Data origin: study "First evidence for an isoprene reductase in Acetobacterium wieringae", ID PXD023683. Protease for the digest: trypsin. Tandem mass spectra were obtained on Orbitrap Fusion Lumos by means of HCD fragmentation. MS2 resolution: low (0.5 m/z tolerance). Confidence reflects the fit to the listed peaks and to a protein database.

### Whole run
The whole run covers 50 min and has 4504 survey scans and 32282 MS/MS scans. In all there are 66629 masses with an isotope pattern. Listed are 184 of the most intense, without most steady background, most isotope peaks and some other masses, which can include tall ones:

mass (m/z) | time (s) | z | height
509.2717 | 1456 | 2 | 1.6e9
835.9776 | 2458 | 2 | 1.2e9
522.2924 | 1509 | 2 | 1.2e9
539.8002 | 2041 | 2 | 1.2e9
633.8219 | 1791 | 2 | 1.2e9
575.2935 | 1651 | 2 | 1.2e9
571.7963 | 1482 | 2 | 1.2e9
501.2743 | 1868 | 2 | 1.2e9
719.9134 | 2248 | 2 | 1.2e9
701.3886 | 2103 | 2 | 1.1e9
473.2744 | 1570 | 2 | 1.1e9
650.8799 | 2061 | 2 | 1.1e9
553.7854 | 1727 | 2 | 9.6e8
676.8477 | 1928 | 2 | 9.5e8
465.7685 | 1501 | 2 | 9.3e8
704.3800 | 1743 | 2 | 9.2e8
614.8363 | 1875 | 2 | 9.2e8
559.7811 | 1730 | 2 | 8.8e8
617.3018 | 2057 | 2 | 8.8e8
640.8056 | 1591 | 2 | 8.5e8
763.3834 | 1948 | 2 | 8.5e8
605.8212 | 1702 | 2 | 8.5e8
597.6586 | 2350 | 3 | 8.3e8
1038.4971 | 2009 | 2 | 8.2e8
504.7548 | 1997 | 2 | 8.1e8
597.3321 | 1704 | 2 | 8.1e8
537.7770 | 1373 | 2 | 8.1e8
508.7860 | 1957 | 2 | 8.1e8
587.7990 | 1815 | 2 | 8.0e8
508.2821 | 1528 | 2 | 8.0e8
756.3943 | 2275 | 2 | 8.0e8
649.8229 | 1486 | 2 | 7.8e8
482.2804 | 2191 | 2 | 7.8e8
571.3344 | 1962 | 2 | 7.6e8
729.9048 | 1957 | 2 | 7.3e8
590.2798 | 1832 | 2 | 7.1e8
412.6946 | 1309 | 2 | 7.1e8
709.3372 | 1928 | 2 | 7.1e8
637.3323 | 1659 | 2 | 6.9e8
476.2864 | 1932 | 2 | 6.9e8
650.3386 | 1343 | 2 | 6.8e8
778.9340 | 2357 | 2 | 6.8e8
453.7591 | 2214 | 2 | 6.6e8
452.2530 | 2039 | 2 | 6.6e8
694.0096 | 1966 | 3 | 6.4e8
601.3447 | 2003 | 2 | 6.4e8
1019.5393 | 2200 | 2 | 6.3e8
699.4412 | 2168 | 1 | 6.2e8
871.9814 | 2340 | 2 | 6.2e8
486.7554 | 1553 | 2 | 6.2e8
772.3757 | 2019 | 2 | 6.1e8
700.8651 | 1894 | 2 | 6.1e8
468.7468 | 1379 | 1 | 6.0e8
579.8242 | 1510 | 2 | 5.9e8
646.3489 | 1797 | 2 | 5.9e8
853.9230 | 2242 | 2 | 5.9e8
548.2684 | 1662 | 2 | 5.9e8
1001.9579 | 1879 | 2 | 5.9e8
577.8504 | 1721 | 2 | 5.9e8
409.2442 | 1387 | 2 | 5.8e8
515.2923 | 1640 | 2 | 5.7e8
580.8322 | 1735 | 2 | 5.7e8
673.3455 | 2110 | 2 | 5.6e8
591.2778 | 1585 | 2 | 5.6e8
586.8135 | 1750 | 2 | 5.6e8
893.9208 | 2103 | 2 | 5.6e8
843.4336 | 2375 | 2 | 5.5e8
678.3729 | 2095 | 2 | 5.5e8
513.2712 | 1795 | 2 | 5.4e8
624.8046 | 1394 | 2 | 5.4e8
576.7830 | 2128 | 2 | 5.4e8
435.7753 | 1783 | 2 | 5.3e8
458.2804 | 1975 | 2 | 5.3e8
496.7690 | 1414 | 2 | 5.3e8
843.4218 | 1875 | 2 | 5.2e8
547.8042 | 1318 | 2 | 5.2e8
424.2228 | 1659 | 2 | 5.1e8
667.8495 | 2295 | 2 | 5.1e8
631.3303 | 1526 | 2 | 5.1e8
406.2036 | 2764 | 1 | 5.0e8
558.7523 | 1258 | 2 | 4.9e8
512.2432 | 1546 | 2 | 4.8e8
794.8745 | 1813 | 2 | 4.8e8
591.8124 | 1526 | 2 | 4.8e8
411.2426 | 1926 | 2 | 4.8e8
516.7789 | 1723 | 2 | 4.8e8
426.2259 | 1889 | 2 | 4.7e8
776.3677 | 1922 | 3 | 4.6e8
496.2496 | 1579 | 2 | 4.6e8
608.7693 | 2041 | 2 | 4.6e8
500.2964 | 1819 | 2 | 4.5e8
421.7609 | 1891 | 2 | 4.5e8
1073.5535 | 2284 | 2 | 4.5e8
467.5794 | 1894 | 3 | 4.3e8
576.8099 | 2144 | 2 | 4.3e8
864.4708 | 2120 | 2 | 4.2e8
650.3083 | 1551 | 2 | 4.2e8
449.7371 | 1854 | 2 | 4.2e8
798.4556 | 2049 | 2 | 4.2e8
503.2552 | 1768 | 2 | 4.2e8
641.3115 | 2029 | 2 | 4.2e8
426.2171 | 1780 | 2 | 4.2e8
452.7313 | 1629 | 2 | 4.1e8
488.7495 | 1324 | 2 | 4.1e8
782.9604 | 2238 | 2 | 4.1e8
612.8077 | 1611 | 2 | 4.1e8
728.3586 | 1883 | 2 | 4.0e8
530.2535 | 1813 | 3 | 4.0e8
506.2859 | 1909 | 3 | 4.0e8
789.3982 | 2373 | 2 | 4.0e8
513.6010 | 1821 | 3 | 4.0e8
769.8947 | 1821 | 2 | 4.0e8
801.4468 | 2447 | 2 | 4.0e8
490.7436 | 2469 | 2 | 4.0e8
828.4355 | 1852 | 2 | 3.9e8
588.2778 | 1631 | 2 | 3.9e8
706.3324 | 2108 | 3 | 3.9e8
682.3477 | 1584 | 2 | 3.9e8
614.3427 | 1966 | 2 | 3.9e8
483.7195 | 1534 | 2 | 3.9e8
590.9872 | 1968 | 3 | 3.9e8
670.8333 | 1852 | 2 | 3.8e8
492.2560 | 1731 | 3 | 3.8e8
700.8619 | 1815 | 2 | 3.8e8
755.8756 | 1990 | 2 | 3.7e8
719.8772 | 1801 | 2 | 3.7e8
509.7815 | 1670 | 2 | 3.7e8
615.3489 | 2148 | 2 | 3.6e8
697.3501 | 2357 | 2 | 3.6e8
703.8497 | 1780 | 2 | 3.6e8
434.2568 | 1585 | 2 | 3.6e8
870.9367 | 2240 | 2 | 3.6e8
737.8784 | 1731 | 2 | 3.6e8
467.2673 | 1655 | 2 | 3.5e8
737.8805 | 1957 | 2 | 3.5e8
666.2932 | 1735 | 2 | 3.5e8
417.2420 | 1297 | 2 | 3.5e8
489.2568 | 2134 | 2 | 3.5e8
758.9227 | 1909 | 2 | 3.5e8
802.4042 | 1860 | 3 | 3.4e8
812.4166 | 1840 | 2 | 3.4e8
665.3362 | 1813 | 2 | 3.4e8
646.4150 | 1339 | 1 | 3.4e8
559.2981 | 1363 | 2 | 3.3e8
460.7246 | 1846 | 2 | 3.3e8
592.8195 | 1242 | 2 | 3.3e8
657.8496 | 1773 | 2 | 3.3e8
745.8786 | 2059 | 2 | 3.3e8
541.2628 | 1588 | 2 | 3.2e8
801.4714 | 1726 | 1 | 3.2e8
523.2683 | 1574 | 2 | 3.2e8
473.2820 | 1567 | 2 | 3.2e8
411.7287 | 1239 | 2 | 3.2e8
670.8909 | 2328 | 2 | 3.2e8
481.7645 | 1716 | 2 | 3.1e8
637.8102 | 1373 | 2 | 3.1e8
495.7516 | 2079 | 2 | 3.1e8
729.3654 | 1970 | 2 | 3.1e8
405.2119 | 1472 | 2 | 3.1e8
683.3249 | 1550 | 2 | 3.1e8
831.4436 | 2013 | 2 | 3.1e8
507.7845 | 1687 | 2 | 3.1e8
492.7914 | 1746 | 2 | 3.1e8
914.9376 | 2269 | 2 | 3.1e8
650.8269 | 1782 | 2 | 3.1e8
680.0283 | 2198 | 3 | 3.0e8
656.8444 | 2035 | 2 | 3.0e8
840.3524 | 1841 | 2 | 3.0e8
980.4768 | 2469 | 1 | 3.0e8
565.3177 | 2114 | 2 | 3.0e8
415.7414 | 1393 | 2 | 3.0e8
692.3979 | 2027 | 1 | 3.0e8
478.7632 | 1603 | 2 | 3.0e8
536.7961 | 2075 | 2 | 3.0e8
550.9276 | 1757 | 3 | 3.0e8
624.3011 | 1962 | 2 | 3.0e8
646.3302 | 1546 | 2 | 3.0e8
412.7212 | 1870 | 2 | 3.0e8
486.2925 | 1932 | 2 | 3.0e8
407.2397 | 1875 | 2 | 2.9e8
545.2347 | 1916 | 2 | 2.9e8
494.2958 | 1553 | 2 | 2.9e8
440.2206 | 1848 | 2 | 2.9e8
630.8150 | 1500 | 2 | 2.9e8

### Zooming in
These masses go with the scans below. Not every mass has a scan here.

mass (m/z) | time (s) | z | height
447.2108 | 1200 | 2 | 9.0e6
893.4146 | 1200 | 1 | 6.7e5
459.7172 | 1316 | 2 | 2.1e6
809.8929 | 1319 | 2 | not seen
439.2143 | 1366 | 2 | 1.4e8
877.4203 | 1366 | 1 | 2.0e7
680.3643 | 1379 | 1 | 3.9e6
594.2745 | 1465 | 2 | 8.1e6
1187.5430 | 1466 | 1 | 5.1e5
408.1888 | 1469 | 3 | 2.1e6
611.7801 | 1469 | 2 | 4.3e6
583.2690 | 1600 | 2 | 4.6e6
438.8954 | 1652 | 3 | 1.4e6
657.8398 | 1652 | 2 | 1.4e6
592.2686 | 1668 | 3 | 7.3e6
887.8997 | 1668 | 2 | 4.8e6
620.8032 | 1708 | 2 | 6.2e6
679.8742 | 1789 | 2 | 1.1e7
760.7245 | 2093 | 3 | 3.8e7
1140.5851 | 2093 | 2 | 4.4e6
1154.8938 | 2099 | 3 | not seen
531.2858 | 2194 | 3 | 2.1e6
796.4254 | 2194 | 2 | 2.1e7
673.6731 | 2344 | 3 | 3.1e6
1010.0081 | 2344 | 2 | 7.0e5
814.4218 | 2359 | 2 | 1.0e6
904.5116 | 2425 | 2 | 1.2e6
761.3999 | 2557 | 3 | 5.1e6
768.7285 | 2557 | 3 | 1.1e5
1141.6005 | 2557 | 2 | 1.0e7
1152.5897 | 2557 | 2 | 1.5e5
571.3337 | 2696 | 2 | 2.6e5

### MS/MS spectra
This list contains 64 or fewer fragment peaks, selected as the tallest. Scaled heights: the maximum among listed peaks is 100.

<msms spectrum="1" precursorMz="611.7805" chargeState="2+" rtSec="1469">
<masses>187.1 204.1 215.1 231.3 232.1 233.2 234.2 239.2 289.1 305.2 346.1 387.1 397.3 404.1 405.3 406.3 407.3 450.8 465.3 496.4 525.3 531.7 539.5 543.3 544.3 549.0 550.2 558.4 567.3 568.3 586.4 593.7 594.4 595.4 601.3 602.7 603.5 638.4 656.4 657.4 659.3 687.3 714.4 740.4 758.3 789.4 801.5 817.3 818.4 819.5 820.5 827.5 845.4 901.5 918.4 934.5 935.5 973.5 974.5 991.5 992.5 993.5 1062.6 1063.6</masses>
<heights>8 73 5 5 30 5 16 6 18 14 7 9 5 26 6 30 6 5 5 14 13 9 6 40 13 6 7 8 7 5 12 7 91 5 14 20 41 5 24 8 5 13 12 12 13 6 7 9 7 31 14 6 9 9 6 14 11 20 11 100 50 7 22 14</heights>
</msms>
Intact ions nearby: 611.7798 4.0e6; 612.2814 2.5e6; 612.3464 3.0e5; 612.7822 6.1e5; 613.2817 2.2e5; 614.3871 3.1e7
Proposed sequence: C[+57.0215]AGDYLHTASK, 99%
Fragment ions: 204.1 -> a2, 215.1 -> b2-NH3, 232.1 -> b2, 234.2 -> y2, 289.1 -> b3, 305.2 -> y3, 387.1 -> b4-NH3, 404.1 -> b4, 406.3 -> y4, 407.3 -> y4 iso1, 496.4 -> y9++, 525.3 -> y5-H2O, 531.7 -> y10++, 543.3 -> y5, 544.3 -> y5 iso1, 550.2 -> b5-NH3, 567.3 -> b5, 602.7 -> parent-H2O++, 638.4 -> y6-H2O, 656.4 -> y6, 657.4 -> y6 iso1, 789.4 -> a7, 801.5 -> y7-H2O, 817.3 -> b7, 819.5 -> y7, 820.5 -> y7 iso1, 918.4 -> b8, 934.5 -> y8, 973.5 -> y9-H2O, 991.5 -> y9, 992.5 -> y9 iso1, 1062.6 -> y10, 1063.6 -> y10 iso1

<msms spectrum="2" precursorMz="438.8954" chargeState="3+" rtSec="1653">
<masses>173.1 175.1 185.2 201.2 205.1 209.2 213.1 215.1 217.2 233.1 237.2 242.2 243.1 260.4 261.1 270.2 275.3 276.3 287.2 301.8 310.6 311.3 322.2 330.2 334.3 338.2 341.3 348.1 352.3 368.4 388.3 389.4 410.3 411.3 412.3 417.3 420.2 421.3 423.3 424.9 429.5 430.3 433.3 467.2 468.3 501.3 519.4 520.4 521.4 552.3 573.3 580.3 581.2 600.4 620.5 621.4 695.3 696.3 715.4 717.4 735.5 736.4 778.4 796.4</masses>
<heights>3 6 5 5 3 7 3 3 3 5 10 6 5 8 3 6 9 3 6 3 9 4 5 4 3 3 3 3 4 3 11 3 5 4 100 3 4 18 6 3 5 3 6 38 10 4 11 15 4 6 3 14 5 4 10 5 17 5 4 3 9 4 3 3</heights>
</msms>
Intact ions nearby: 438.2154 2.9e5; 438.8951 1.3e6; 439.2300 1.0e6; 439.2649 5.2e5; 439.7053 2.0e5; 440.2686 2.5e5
Proposed sequence: HVDDLDTMIKK, 99%
Fragment ions: 209.2 -> a2, 237.2 -> b2, 260.4 -> y4++, 275.3 -> y2, 310.6 -> y5++, 352.3 -> b3, 388.3 -> y3, 389.4 -> y3 iso1, 467.2 -> b4, 468.3 -> b4 iso1, 519.4 -> y4, 580.3 -> b5, 581.2 -> b5 iso1, 620.5 -> y5, 621.4 -> y5 iso1, 695.3 -> b6, 696.3 -> b6 iso1, 735.5 -> y6, 736.4 -> y6 iso1, 778.4 -> b7-H2O, 796.4 -> b7

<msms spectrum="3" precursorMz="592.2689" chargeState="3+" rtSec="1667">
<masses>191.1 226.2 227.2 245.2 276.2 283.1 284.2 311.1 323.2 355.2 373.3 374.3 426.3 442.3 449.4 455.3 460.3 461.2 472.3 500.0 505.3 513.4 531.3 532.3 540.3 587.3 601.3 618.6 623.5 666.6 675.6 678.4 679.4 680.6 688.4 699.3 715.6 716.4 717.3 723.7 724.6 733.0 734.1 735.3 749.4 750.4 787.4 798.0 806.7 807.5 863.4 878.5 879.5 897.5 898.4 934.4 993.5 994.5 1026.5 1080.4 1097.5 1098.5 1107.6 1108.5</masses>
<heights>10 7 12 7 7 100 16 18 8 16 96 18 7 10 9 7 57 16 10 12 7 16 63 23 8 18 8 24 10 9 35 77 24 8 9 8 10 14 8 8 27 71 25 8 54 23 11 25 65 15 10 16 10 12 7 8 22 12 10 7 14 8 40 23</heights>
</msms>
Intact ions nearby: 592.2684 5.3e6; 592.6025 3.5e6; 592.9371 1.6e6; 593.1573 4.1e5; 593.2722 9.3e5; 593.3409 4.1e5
Proposed sequence: YFDNKNDEAFASPEK, 99%
Fragment ions: 276.2 -> y2, 283.1 -> a2, 311.1 -> b2, 373.3 -> y3, 374.3 -> y3 iso1, 426.3 -> b3, 442.3 -> y4-H2O, 449.4 -> b7++, 460.3 -> y4, 461.2 -> y4 iso1, 531.3 -> y5, 532.3 -> y5 iso1, 540.3 -> b4 or b9-H2O++, 618.6 -> y11++, 675.6 -> y12++, 678.4 -> y6, 679.4 -> y6 iso1, 733.0 -> y13++, 749.4 -> y7, 806.7 -> y14++, 878.5 -> y8, 897.5 -> b7, 898.4 -> b7 iso1, 993.5 -> y9, 994.5 -> y9 iso1, 1026.5 -> b8, 1080.4 -> b9-NH3, 1097.5 -> b9, 1098.5 -> b9 iso1, 1107.6 -> y10, 1108.5 -> y10 iso1

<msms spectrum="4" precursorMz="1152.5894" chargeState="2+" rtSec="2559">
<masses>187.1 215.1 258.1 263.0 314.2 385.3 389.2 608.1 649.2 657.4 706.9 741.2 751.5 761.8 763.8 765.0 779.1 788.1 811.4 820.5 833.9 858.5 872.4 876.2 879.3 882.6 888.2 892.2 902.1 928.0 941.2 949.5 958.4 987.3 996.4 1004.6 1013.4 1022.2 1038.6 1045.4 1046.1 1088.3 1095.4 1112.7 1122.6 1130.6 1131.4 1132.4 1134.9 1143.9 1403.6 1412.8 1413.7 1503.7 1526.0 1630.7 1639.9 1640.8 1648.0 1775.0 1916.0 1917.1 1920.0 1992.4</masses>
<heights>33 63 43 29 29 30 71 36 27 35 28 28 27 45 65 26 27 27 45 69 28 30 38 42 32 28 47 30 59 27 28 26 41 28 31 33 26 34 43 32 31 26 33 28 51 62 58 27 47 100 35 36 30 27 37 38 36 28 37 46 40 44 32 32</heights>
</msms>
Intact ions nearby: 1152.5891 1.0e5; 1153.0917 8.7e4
Proposed sequence: TIVASGQGSTPEYVLNYLLEK + a sodium ion in place of a proton (+21.982 Da) (site open), 90%
Fragment ions: 187.1 -> a2, 215.1 -> b2, 314.2 -> b3, 385.3 -> b4, 389.2 -> y3, 657.4 -> b7, 892.2 -> y7, 987.3 -> y18-H2O++, 996.4 -> y18++, 1045.4 -> y19++, 1143.9 -> parent-H2O++, 1412.8 -> b14, 1413.7 -> b14 iso1, 1503.7 -> y12, 1526.0 -> b15, 1639.9 -> b16, 1640.8 -> b16 iso1, 1648.0 -> y14, 1916.0 -> b18, 1917.1 -> b18 iso1, 1920.0 -> y17

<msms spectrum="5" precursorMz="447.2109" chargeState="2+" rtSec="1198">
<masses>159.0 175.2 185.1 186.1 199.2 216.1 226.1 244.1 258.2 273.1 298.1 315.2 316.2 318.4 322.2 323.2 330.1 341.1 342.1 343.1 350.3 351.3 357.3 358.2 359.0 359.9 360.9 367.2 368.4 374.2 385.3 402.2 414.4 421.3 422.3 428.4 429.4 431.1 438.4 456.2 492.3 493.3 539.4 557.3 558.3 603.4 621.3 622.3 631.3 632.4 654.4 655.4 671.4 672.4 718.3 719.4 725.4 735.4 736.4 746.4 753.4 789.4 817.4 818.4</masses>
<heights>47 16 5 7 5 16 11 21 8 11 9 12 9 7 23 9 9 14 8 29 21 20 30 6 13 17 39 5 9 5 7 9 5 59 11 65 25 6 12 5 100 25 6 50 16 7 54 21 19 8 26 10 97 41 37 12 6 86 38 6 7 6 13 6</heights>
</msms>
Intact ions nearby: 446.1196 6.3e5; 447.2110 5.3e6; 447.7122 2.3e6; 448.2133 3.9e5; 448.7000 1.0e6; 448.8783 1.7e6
Proposed sequence: SANEAVM[+15.9949]R, 99%
Fragment ions: 159.0 -> b2, 175.2 -> y1, 273.1 -> b3, 322.2 -> y2, 368.4 -> y6++, 374.2 -> a4, 385.3 -> b4-NH3, 402.2 -> b4, 421.3 -> y3, 422.3 -> y3 iso1, 438.4 -> parent-H2O++, 456.2 -> b5-NH3, 492.3 -> y4, 493.3 -> y4 iso1, 603.4 -> y5-H2O, 621.3 -> y5, 622.3 -> y5 iso1, 735.4 -> y6, 736.4 -> y6 iso1, 789.4 -> y7-NH3

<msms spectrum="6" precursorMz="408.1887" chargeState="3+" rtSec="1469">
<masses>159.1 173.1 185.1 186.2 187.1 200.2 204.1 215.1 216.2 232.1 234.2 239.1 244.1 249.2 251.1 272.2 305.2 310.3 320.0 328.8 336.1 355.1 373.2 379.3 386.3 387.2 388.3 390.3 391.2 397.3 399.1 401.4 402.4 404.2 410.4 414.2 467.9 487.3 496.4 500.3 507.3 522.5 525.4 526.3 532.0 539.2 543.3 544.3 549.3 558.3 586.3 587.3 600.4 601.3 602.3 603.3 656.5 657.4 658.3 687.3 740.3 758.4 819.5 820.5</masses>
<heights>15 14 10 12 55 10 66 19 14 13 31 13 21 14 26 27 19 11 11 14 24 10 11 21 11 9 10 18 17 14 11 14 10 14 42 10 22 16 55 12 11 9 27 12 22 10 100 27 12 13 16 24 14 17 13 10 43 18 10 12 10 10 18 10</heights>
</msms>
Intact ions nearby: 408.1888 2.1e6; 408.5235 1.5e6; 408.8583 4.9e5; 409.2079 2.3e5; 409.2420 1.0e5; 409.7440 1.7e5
Same neutral mass as scan 1, at another charge and at about the same time. Shared peaks include scan 1's b4, y2, y3, y5, y6, y7, y9++ and y10++.
Proposed sequence: C[+57.0215]AGDYLHTASK, 99%
Fragment ions: 204.1 -> a2, 232.1 -> b2, 234.2 -> y2, 272.2 -> y5++, 305.2 -> y3, 328.8 -> y6++, 388.3 -> y4-H2O, 404.2 -> b4, 410.4 -> y7++, 467.9 -> y8++, 496.4 -> y9++, 532.0 -> y10++, 543.3 -> y5, 544.3 -> y5 iso1, 656.5 -> y6, 657.4 -> y6 iso1, 819.5 -> y7, 820.5 -> y7 iso1

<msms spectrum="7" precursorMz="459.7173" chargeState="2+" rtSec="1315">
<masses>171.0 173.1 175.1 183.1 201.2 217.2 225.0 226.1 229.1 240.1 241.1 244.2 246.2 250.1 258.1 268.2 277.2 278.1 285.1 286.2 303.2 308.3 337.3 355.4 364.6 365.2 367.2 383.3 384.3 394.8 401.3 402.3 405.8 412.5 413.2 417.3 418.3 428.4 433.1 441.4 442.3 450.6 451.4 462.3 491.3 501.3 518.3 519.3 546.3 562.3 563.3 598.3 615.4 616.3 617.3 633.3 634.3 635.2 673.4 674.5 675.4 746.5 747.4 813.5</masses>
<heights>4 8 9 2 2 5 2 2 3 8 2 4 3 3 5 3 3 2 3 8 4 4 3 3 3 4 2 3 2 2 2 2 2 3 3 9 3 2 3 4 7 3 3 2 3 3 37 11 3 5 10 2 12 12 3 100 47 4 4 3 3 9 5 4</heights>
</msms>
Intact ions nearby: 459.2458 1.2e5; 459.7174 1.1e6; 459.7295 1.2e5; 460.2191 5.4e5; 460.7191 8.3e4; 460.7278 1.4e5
Proposed sequence: DGLDTNQR, 99%
Fragment ions: 173.1 -> b2, 175.1 -> y1, 258.1 -> a3, 268.2 -> b3-H2O, 286.2 -> b3, 303.2 -> y2, 383.3 -> b4-H2O, 401.3 -> b4, 417.3 -> y3, 418.3 -> y3 iso1, 501.3 -> y4-NH3, 518.3 -> y4, 519.3 -> y4 iso1, 598.3 -> b6-H2O, 615.4 -> y5-H2O, 633.3 -> y5, 634.3 -> y5 iso1, 746.5 -> y6, 747.4 -> y6 iso1

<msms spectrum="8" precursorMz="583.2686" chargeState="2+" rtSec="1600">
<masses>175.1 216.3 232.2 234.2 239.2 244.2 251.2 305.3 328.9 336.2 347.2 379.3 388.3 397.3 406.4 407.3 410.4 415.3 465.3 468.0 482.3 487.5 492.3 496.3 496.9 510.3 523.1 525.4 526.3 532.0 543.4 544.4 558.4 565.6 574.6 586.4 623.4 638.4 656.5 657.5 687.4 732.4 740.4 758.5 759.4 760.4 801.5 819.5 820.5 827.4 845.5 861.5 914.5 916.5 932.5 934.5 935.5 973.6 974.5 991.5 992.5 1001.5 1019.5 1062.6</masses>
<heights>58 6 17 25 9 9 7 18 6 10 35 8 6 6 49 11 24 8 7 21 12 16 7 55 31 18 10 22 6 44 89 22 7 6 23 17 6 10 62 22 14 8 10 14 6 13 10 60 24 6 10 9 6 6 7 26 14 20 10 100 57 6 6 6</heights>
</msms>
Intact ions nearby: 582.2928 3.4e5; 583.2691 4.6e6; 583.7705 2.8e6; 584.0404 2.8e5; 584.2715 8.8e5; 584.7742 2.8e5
Compared with scan 6, the neutral mass is about 57.02 Da lighter. Recurring here: that scan's y5, y6, y6++, y7, y7++, y8++, y9++ and y10++. Shifted by that mass: that scan's b2 to 175.1, b4 to 347.2.
Proposed sequence: CAGDYLHTASK, 99%
Fragment ions: 175.1 -> b2, 216.3 -> y2-H2O, 232.2 -> b3, 234.2 -> y2, 305.3 -> y3, 328.9 -> y6++, 347.2 -> b4, 388.3 -> y4-H2O, 406.4 -> y4, 407.3 -> y4 iso1, 410.4 -> y7++, 468.0 -> y8++, 482.3 -> a5, 492.3 -> b5-H2O, 496.3 -> y9++, 510.3 -> b5, 523.1 -> y10-H2O++, 525.4 -> y5-H2O, 532.0 -> y10++, 543.4 -> y5, 544.4 -> y5 iso1, 574.6 -> parent-H2O++, 623.4 -> b6, 638.4 -> y6-H2O, 656.5 -> y6, 657.5 -> y6 iso1, 732.4 -> a7, 760.4 -> b7, 801.5 -> y7-H2O, 819.5 -> y7, 820.5 -> y7 iso1, 861.5 -> b8, 914.5 -> b9-H2O, 916.5 -> y8-H2O, 932.5 -> b9, 934.5 -> y8, 935.5 -> y8 iso1, 973.6 -> y9-H2O, 991.5 -> y9, 992.5 -> y9 iso1, 1001.5 -> b10-H2O, 1019.5 -> b10, 1062.6 -> y10

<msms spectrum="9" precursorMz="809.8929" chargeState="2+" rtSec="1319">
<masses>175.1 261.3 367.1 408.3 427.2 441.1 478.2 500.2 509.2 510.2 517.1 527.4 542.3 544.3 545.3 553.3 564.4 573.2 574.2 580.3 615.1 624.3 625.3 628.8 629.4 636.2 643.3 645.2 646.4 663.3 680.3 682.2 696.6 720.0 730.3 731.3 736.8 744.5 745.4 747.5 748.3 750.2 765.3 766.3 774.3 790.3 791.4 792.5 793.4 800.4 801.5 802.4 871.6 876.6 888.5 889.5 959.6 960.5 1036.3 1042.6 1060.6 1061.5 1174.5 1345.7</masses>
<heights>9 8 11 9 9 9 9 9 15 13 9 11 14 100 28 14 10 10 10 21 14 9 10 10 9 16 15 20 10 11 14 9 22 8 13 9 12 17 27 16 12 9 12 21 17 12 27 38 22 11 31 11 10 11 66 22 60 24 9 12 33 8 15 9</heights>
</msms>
Proposed sequence: TATGNNTASGTVPQSGR, 99%
Fragment ions: 175.1 -> y1, 427.2 -> b5-H2O, 542.3 -> b6-NH3, 544.3 -> y5, 545.3 -> y5 iso1, 643.3 -> b7-NH3 or y6, 744.5 -> y7, 800.4 -> b9-H2O, 888.5 -> y9, 889.5 -> y9 iso1, 959.6 -> y10, 960.5 -> y10 iso1, 1042.6 -> y11-H2O, 1060.6 -> y11, 1061.5 -> y11 iso1, 1174.5 -> y12, 1345.7 -> y14

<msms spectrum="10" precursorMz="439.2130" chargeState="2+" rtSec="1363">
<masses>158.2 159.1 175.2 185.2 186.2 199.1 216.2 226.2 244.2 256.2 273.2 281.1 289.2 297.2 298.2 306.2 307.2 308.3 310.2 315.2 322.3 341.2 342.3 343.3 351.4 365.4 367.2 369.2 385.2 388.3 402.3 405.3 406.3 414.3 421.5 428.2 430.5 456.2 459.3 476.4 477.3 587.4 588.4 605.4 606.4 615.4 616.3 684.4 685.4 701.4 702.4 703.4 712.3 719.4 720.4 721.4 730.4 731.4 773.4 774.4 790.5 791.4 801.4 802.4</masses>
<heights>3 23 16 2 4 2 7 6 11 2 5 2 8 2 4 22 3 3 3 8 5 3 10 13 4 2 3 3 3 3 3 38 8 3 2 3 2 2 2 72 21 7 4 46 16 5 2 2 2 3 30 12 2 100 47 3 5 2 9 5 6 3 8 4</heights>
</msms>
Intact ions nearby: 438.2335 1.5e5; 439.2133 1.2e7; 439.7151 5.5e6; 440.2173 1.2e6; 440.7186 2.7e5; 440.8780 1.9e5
Compared with scan 5, the neutral mass is about 16.00 Da lighter. The peaks in common include that scan's b2, b3, b4 and y1. Shifted by that mass: scan 5's y2 to 306.2, y3 to 405.3, y4 to 476.4, y5 to 605.4, y6 to 719.4.
Proposed sequence: SANEAVMR, 99%
Fragment ions: 158.2 -> y1-NH3, 159.1 -> b2, 175.2 -> y1, 256.2 -> b3-NH3, 273.2 -> b3, 289.2 -> y2-NH3, 306.2 -> y2, 385.2 -> b4-NH3, 388.3 -> y3-NH3, 402.3 -> b4, 405.3 -> y3, 406.3 -> y3 iso1, 456.2 -> b5-NH3, 459.3 -> y4-NH3, 476.4 -> y4, 477.3 -> y4 iso1, 587.4 -> y5-H2O, 605.4 -> y5, 606.4 -> y5 iso1, 685.4 -> b7-H2O, 701.4 -> y6-H2O, 702.4 -> y6-NH3, 703.4 -> b7, 719.4 -> y6, 720.4 -> y6 iso1, 773.4 -> y7-NH3, 774.4 -> y7-NH3 iso1, 790.5 -> y7, 791.4 -> y7 iso1

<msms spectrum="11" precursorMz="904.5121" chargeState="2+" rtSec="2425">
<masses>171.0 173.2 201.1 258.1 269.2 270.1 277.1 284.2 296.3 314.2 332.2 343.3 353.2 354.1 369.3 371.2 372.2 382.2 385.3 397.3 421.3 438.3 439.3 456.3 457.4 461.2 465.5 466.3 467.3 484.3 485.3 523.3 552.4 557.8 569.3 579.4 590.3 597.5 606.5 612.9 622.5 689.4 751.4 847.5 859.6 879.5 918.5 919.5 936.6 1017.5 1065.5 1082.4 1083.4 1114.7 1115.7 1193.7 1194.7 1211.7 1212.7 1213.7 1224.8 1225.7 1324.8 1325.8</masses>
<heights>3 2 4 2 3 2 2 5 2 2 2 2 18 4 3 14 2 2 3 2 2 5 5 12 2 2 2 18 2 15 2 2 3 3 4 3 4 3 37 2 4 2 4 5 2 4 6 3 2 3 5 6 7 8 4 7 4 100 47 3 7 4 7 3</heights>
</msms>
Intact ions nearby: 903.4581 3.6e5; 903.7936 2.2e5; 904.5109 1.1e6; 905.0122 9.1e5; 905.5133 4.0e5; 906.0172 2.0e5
Proposed sequence: SILGLIPPVAGTVEQGEK, 99%
Fragment ions: 173.2 -> a2, 201.1 -> b2, 296.3 -> b3-H2O, 314.2 -> b3, 343.3 -> a4, 353.2 -> b4-H2O, 354.1 -> b4-H2O iso1, 371.2 -> b4, 372.2 -> b4 iso1, 456.3 -> a5, 461.2 -> y4, 466.3 -> b5-H2O, 484.3 -> b5, 485.3 -> b5 iso1, 557.8 -> y11++, 579.4 -> b6-H2O, 590.3 -> y5, 597.5 -> b6, 606.5 -> y12++, 689.4 -> y6, 847.5 -> y8, 918.5 -> y9, 919.5 -> y9 iso1, 1017.5 -> y10, 1114.7 -> y11, 1115.7 -> y11 iso1, 1193.7 -> y12-H2O, 1211.7 -> y12, 1212.7 -> y12 iso1, 1324.8 -> y13, 1325.8 -> y13 iso1

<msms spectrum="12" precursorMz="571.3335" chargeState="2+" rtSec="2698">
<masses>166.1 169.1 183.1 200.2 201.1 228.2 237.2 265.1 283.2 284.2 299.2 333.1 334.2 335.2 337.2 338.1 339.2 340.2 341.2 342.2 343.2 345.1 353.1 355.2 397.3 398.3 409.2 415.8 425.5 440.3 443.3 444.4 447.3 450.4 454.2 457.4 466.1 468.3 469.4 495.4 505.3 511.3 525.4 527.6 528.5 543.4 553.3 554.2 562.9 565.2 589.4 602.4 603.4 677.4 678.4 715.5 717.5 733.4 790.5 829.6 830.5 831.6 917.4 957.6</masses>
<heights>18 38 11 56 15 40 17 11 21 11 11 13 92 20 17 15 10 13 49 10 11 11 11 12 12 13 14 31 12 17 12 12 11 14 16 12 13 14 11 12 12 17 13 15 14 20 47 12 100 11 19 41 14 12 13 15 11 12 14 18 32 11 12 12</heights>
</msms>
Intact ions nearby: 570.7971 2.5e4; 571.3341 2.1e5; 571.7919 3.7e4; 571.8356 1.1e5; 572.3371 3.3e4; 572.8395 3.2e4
Proposed sequence: NILLGPSLPAF, 99%
Fragment ions: 166.1 -> y1, 200.2 -> a2, 228.2 -> b2, 237.2 -> y2, 334.2 -> y3, 341.2 -> b3, 447.3 -> y4, 454.2 -> b4, 511.3 -> b5, 677.4 -> b7-H2O, 678.4 -> b7-NH3, 790.5 -> b8-H2O

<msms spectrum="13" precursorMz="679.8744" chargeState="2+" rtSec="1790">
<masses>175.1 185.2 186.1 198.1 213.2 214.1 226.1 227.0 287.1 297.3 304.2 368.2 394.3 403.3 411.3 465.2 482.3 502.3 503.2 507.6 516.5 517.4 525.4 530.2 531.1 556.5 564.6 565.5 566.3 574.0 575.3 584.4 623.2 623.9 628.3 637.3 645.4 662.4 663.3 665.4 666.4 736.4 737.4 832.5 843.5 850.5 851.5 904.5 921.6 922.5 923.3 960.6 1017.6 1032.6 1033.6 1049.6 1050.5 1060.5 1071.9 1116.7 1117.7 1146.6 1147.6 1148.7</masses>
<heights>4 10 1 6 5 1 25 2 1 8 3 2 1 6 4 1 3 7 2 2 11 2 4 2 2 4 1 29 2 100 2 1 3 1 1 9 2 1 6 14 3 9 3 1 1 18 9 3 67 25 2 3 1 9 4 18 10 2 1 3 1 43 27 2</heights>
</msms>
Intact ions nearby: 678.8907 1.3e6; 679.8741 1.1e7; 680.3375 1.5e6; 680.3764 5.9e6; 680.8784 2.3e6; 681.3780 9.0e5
Proposed sequence: IVPQANAYVVER, 99%
Fragment ions: 175.1 -> y1, 185.2 -> a2, 213.2 -> b2, 304.2 -> y2, 403.3 -> y3, 502.3 -> y4, 503.2 -> y4 iso1, 516.5 -> y9-H2O++, 525.4 -> y9++, 574.0 -> y10++, 665.4 -> y5, 736.4 -> y6, 737.4 -> y6 iso1, 850.5 -> y7, 851.5 -> y7 iso1, 904.5 -> y8-NH3, 921.6 -> y8, 922.5 -> y8 iso1, 1032.6 -> y9-NH3, 1033.6 -> y9-NH3 iso1, 1049.6 -> y9, 1050.5 -> y9 iso1, 1146.6 -> y10, 1147.6 -> y10 iso1

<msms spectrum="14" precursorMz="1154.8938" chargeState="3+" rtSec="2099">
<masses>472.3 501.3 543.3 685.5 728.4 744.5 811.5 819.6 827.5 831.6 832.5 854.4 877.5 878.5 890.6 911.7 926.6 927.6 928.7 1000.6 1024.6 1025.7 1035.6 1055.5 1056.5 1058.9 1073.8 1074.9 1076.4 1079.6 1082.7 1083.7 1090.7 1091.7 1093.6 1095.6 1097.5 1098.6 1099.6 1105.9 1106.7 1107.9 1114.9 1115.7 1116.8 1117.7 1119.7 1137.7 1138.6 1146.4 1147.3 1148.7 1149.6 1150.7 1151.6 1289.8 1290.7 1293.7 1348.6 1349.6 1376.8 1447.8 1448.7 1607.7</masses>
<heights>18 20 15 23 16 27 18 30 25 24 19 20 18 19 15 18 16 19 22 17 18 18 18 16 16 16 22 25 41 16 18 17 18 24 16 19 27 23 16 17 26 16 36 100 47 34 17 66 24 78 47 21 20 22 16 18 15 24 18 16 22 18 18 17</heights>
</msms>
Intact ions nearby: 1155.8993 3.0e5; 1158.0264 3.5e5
Proposed sequence: GIEQVSNVVQTNSATAEESAASSQ[+0.9840]ELSGQAEVLK, 75%; GIEQVSNVVQTNSATAEESAASSQELSGQ[+0.9840]AEVLK, 5%
Localization is not certain.
Fragment ions, assuming the first: 728.4 -> b7, 744.5 -> y7, 827.5 -> b8, 831.6 -> y8, 926.6 -> b9, 927.6 -> y9-NH3, 1073.8 -> y10, 1137.7 -> b11-H2O, 1138.6 -> b11-H2O iso1, 1289.8 -> y12, 1290.7 -> y12 iso1, 1376.8 -> y13, 1447.8 -> y14, 1448.7 -> y14 iso1

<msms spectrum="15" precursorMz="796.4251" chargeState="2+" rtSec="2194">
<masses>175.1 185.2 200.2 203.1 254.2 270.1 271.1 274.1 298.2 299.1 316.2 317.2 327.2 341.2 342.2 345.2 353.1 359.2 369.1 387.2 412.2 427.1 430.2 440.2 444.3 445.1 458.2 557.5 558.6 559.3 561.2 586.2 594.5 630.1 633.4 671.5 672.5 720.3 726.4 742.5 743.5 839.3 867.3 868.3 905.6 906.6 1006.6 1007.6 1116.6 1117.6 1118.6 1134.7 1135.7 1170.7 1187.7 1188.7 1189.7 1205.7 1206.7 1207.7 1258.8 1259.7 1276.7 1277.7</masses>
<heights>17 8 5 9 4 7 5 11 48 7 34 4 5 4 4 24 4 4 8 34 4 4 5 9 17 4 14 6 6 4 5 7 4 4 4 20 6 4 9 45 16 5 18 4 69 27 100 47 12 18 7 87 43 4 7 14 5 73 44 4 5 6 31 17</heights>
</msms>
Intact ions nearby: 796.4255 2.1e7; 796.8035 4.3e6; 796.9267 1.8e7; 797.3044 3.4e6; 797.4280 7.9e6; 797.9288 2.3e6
Proposed sequence: DSLAAQTYANIVAVR, 99%
Fragment ions: 175.1 -> y1 or a2, 185.2 -> b2-H2O, 203.1 -> b2, 274.1 -> y2, 298.2 -> b3-H2O, 316.2 -> b3, 327.2 -> y3-H2O, 345.2 -> y3, 359.2 -> a4, 369.1 -> b4-H2O, 387.2 -> b4, 430.2 -> a5, 440.2 -> b5-H2O, 444.3 -> y4, 458.2 -> b5, 557.5 -> y5, 586.2 -> b6, 671.5 -> y6, 672.5 -> y6 iso1, 742.5 -> y7, 743.5 -> y7 iso1, 905.6 -> y8, 906.6 -> y8 iso1, 1006.6 -> y9, 1007.6 -> y9 iso1, 1116.6 -> y10-H2O, 1117.6 -> y10-NH3, 1118.6 -> y10-NH3 iso1, 1134.7 -> y10, 1135.7 -> y10 iso1, 1187.7 -> y11-H2O, 1188.7 -> y11-NH3, 1189.7 -> y11-NH3 iso1, 1205.7 -> y11, 1206.7 -> y11 iso1, 1258.8 -> y12-H2O, 1259.7 -> y12-NH3, 1276.7 -> y12, 1277.7 -> y12 iso1

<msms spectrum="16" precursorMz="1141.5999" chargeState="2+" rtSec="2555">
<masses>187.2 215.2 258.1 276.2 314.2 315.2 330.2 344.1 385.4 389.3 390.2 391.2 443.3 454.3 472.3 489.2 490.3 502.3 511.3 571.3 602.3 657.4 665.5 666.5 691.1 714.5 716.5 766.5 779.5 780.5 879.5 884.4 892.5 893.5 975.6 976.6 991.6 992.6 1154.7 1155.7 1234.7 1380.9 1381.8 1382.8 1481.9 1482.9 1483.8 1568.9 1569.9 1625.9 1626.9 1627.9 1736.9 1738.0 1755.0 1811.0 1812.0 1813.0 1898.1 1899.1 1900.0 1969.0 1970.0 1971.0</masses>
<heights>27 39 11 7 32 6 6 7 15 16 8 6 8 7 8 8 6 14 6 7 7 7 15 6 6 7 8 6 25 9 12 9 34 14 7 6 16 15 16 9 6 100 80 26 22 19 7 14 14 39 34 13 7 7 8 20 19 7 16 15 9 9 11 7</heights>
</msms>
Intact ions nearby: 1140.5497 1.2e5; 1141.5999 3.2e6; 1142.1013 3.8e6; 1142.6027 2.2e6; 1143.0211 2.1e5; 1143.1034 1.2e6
Against scan 4, this peptide measures about 21.98 Da lighter. The peaks in common include that scan's b2, b3, b4, b7, y3 and y7. Shifted by that mass: that scan's y12 to 1481.9, y14 to 1625.9, y17 to 1898.1.
Proposed sequence: TIVASGQGSTPEYVLNYLLEK, 99%
Fragment ions: 187.2 -> a2, 215.2 -> b2, 258.1 -> y2-H2O, 276.2 -> y2, 314.2 -> b3, 385.4 -> b4, 389.3 -> y3, 454.3 -> b5-H2O, 472.3 -> b5, 502.3 -> y4, 511.3 -> b6-H2O, 657.4 -> b7, 665.5 -> y5, 666.5 -> y5 iso1, 691.1 -> y11++, 714.5 -> b8, 779.5 -> y6, 780.5 -> y6 iso1, 884.4 -> b10-H2O, 892.5 -> y7, 893.5 -> y7 iso1, 991.6 -> y8, 1154.7 -> y9, 1155.7 -> y9 iso1, 1380.9 -> y11, 1381.8 -> y11 iso1, 1481.9 -> y12, 1482.9 -> y12 iso1, 1568.9 -> y13, 1569.9 -> y13 iso1, 1625.9 -> y14, 1626.9 -> y14 iso1, 1736.9 -> y15-NH3, 1738.0 -> y15-NH3 iso1, 1811.0 -> y16, 1812.0 -> y16 iso1, 1898.1 -> y17, 1899.1 -> y17 iso1, 1969.0 -> y18, 1970.0 -> y18 iso1

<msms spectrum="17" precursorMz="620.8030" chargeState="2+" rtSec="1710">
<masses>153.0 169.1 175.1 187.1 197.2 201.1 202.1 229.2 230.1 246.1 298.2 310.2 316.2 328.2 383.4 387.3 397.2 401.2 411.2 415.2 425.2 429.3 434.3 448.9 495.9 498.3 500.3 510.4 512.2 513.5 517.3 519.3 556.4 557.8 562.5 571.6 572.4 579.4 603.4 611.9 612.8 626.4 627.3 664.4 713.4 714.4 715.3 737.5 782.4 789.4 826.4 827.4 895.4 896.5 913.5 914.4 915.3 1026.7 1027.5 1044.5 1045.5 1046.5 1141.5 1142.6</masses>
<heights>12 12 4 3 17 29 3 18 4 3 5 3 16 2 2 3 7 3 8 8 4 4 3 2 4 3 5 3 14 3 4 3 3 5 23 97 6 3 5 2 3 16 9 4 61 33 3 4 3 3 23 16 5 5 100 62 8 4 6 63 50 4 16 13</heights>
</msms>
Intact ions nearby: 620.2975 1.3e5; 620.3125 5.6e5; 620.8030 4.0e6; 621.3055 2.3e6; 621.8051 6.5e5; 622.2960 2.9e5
Proposed sequence: VPMSISNSYSR, 99%
Fragment ions: 169.1 -> a2, 175.1 -> y1, 197.2 -> b2, 310.2 -> b3-H2O, 328.2 -> b3, 387.3 -> a4, 397.2 -> b4-H2O, 415.2 -> b4, 425.2 -> y3, 500.3 -> a5, 510.4 -> b5-H2O, 512.2 -> y4, 562.5 -> y10-H2O++, 571.6 -> y10++, 611.9 -> parent-H2O++, 626.4 -> y5, 627.3 -> y5 iso1, 713.4 -> y6, 714.4 -> y6 iso1, 826.4 -> y7, 895.4 -> y8-H2O, 896.5 -> y8-NH3, 913.5 -> y8, 914.4 -> y8 iso1, 1027.5 -> y9-NH3, 1044.5 -> y9, 1045.5 -> y9 iso1, 1141.5 -> y10, 1142.6 -> y10 iso1

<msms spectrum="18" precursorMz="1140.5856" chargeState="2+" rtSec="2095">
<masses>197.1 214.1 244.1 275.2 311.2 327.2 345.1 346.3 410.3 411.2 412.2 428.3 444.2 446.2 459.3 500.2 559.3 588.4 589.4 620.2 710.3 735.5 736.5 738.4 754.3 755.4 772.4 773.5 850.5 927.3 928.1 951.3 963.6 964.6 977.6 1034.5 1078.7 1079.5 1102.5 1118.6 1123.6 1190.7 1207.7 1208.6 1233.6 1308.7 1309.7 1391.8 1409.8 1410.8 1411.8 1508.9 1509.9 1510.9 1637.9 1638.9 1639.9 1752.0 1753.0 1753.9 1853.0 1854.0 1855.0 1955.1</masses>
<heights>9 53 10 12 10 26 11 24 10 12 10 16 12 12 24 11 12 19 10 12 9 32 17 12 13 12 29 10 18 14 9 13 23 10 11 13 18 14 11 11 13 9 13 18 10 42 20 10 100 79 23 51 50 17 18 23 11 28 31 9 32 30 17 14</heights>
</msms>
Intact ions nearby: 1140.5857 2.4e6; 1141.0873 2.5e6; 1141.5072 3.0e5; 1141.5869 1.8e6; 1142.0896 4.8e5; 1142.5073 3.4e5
Proposed sequence: VNLTTNEVTTEDLDFELAKK, 99%
Fragment ions: 197.1 -> b2-NH3, 214.1 -> b2, 275.2 -> y2, 327.2 -> b3, 346.3 -> y3, 410.3 -> b4-H2O, 411.2 -> b4-NH3, 428.3 -> b4, 459.3 -> y4, 588.4 -> y5, 735.5 -> y6, 736.5 -> y6 iso1, 772.4 -> b7, 773.5 -> b7 iso1, 850.5 -> y7, 927.3 -> y16++, 963.6 -> y8, 964.6 -> y8 iso1, 977.6 -> y17++, 1078.7 -> y9, 1079.5 -> y9 iso1, 1190.7 -> y10-NH3, 1207.7 -> y10, 1308.7 -> y11, 1309.7 -> y11 iso1, 1391.8 -> y12-H2O, 1409.8 -> y12, 1410.8 -> y12 iso1, 1508.9 -> y13, 1509.9 -> y13 iso1, 1637.9 -> y14, 1752.0 -> y15, 1753.0 -> y15 iso1, 1853.0 -> y16, 1854.0 -> y16 iso1

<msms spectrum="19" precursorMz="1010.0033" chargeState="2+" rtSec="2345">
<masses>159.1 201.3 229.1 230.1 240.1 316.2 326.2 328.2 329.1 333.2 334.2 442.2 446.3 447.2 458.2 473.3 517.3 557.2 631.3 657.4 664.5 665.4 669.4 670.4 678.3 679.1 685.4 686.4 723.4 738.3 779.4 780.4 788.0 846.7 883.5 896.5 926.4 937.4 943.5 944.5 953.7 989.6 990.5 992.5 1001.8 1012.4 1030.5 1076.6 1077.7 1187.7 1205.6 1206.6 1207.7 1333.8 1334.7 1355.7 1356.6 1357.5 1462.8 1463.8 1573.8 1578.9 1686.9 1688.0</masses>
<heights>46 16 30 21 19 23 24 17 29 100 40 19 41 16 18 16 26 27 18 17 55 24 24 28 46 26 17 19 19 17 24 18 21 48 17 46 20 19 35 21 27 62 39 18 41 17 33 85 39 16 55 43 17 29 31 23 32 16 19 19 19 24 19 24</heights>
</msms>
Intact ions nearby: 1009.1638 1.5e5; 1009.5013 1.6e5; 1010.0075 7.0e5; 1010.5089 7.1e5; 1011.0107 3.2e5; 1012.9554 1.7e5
Proposed sequence: IDVNDEKESPLDFALWK, 99%
Fragment ions: 159.1 -> immonium W, 201.3 -> a2, 229.1 -> b2, 316.2 -> y2-NH3, 328.2 -> b3, 333.2 -> y2, 442.2 -> b4, 446.3 -> y3, 447.2 -> y3 iso1, 517.3 -> y4, 557.2 -> b5, 664.5 -> y5, 665.4 -> y5 iso1, 669.4 -> b6-NH3, 678.3 -> b12++, 686.4 -> b6, 779.4 -> y6, 846.7 -> y14++, 926.4 -> b8-NH3, 943.5 -> b8, 944.5 -> b8 iso1, 953.7 -> y16++, 989.6 -> y8, 990.5 -> y8 iso1, 1012.4 -> b9-H2O, 1030.5 -> b9, 1076.6 -> y9, 1077.7 -> y9 iso1, 1187.7 -> y10-H2O, 1205.6 -> y10, 1206.6 -> y10 iso1, 1333.8 -> y11, 1355.7 -> b12, 1462.8 -> y12, 1463.8 -> y12 iso1, 1573.8 -> b14, 1686.9 -> b15, 1688.0 -> b15 iso1

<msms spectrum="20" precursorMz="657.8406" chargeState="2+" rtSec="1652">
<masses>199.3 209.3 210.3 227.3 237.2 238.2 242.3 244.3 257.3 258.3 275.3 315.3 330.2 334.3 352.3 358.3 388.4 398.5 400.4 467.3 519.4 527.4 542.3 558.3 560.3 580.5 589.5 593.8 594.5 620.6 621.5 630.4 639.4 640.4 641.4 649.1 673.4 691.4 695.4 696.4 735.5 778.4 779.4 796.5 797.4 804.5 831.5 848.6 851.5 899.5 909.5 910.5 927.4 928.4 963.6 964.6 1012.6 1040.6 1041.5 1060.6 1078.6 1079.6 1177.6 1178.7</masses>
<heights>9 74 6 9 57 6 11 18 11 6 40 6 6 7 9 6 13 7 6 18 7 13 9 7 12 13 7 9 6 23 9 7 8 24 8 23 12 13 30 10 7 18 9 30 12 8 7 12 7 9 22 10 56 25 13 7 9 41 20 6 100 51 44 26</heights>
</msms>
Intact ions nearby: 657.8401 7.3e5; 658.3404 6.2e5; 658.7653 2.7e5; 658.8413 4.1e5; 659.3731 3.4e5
The same neutral mass as scan 2, at another charge and at about the same time. The peaks in common include that scan's b5, b6, b7, y2, y3, y4, y5 and y6.
Proposed sequence: HVDDLDTMIKK, 99%
Fragment ions: 209.3 -> a2, 237.2 -> b2, 257.3 -> y2-H2O, 275.3 -> y2, 334.3 -> b3-H2O, 352.3 -> b3, 388.4 -> y3, 467.3 -> b4, 519.4 -> y4, 580.5 -> b5, 589.5 -> y10++, 620.6 -> y5, 621.5 -> y5 iso1, 649.1 -> parent-H2O++, 695.4 -> b6, 696.4 -> b6 iso1, 735.5 -> y6, 778.4 -> b7-H2O, 779.4 -> b7-H2O iso1, 796.5 -> b7, 797.4 -> b7 iso1, 831.5 -> y7-NH3, 848.6 -> y7, 899.5 -> a8, 909.5 -> b8-H2O, 910.5 -> b8-H2O iso1, 927.4 -> b8, 928.4 -> b8 iso1, 963.6 -> y8, 964.6 -> y8 iso1, 1012.6 -> a9, 1040.6 -> b9, 1041.5 -> b9 iso1, 1060.6 -> y9-H2O, 1078.6 -> y9, 1079.6 -> y9 iso1, 1177.6 -> y10, 1178.7 -> y10 iso1

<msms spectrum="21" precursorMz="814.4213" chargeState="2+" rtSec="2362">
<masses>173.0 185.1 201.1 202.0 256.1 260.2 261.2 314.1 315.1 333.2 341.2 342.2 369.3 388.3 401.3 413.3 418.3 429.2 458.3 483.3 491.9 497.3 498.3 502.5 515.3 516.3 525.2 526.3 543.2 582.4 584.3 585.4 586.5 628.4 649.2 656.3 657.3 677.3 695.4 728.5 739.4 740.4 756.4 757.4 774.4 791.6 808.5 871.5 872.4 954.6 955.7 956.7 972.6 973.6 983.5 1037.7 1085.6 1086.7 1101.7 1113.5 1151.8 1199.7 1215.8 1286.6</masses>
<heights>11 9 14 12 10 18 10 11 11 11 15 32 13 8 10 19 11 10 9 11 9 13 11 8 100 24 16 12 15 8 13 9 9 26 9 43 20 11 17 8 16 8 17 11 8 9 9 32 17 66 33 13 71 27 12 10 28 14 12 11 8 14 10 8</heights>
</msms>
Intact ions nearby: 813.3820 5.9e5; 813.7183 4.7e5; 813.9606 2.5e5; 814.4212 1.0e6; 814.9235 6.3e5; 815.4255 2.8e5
Proposed sequence: [-17.0265]-QVMSNLTDQLPSAIK, 99%
Fragment ions: 260.2 -> y2, 314.1 -> a3, 342.2 -> b3, 401.3 -> y4-NH3 or a4, 418.3 -> y4, 429.2 -> b4, 497.3 -> y5-H2O, 515.3 -> y5, 516.3 -> y5 iso1, 525.2 -> b5-H2O, 543.2 -> b5, 628.4 -> y6, 656.3 -> b6, 657.3 -> b6 iso1, 739.4 -> y7-NH3 or b7-H2O, 756.4 -> y7, 871.5 -> y8, 972.6 -> y9, 973.6 -> y9 iso1, 983.5 -> b9-NH3, 1085.6 -> y10, 1086.7 -> y10 iso1, 1113.5 -> b10, 1199.7 -> y11, 1286.6 -> y12

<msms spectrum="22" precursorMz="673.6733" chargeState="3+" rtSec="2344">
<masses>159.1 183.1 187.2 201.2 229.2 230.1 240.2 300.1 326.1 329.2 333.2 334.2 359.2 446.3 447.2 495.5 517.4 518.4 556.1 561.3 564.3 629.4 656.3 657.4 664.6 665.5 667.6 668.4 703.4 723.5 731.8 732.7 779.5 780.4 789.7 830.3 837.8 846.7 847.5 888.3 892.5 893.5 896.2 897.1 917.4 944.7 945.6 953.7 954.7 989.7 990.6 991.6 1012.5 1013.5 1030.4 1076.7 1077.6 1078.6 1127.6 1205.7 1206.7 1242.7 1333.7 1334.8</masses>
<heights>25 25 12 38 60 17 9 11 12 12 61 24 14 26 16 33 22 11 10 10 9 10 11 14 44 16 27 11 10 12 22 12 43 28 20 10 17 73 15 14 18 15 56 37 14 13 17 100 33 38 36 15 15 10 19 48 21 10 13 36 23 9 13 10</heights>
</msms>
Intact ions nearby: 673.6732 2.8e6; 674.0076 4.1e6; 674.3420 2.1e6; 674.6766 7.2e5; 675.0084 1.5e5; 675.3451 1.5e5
The same neutral mass as scan 19, at another charge and at about the same time. Recurring here: that scan's y5, y6, y8, y9, y10, y11, y14++ and y16++.
Proposed sequence: IDVNDEKESPLDFALWK, 99%
Fragment ions: 159.1 -> immonium W, 201.2 -> a2, 229.2 -> b2, 333.2 -> y2, 446.3 -> y3, 495.5 -> y8++, 517.4 -> y4, 564.3 -> b10++, 664.6 -> y5, 665.5 -> y5 iso1, 667.6 -> y11++, 731.8 -> y12++, 779.5 -> y6, 780.4 -> y6 iso1, 789.7 -> y13++, 846.7 -> y14++, 892.5 -> y7, 896.2 -> y15++, 944.7 -> y16-H2O++, 953.7 -> y16++, 989.7 -> y8, 1012.5 -> b9-H2O, 1013.5 -> b9-H2O iso1, 1030.4 -> b9, 1076.7 -> y9, 1077.6 -> y9 iso1, 1127.6 -> b10, 1205.7 -> y10, 1206.7 -> y10 iso1, 1333.7 -> y11, 1334.8 -> y11 iso1

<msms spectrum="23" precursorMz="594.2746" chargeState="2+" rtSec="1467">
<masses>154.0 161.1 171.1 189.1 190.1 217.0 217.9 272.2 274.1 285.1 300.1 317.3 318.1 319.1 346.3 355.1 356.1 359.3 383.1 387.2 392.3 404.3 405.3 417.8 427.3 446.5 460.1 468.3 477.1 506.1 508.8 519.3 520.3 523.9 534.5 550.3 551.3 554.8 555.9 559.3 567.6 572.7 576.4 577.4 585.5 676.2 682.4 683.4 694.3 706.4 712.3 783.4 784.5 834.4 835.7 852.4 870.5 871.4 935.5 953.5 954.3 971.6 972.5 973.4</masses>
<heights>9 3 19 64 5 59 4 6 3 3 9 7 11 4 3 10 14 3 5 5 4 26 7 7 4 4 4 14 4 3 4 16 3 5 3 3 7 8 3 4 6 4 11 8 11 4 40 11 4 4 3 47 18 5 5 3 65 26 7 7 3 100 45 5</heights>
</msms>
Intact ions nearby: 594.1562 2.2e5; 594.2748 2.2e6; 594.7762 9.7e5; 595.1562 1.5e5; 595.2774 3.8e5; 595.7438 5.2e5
Proposed sequence: SETSTYDSGIK, 99%
Fragment ions: 189.1 -> a2, 217.0 -> b2, 300.1 -> b3-H2O, 317.3 -> y3, 318.1 -> b3, 392.3 -> y7++, 404.3 -> y4, 519.3 -> y5, 520.3 -> y5 iso1, 585.5 -> parent-H2O++, 682.4 -> y6, 683.4 -> y6 iso1, 783.4 -> y7, 784.5 -> y7 iso1, 852.4 -> y8-H2O, 870.5 -> y8, 953.5 -> y9-H2O, 954.3 -> y9-H2O iso1, 971.6 -> y9, 972.5 -> y9 iso1

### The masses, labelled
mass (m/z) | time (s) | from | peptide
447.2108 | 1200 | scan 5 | SANEAVM[+15.9949]R
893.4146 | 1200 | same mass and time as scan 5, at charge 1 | SANEAVM[+15.9949]R
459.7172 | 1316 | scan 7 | DGLDTNQR
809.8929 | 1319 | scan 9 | TATGNNTASGTVPQSGR
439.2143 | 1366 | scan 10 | SANEAVMR
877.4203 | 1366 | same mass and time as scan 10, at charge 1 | SANEAVMR
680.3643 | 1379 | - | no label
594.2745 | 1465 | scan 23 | SETSTYDSGIK
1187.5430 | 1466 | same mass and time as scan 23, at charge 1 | SETSTYDSGIK
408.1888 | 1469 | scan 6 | C[+57.0215]AGDYLHTASK
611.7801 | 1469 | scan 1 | C[+57.0215]AGDYLHTASK
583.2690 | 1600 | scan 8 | CAGDYLHTASK
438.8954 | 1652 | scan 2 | HVDDLDTMIKK
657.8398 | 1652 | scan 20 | HVDDLDTMIKK
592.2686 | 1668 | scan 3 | YFDNKNDEAFASPEK
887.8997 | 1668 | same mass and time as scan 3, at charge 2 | YFDNKNDEAFASPEK
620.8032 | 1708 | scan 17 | VPMSISNSYSR
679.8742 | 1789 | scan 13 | IVPQANAYVVER
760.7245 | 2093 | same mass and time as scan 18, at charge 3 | VNLTTNEVTTEDLDFELAKK
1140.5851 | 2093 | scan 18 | VNLTTNEVTTEDLDFELAKK
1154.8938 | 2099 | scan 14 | GIEQVSNVVQTNSATAEESAASSQ[+0.9840]ELSGQAEVLK (site uncertain)
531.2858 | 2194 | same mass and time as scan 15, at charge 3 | DSLAAQTYANIVAVR
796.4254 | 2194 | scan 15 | DSLAAQTYANIVAVR
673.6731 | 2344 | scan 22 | IDVNDEKESPLDFALWK
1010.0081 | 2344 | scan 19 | IDVNDEKESPLDFALWK
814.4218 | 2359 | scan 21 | [-17.0265]-QVMSNLTDQLPSAIK
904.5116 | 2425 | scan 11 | SILGLIPPVAGTVEQGEK
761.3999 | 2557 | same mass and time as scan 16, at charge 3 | TIVASGQGSTPEYVLNYLLEK
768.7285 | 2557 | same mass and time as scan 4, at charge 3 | TIVASGQGSTPEYVLNYLLEK plus a sodium ion in place of a proton (+21.982 Da), site not determined
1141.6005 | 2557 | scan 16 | TIVASGQGSTPEYVLNYLLEK
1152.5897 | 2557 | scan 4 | TIVASGQGSTPEYVLNYLLEK with a sodium ion in place of a proton (+21.982 Da) (unlocalised)
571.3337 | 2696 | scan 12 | NILLGPSLPAF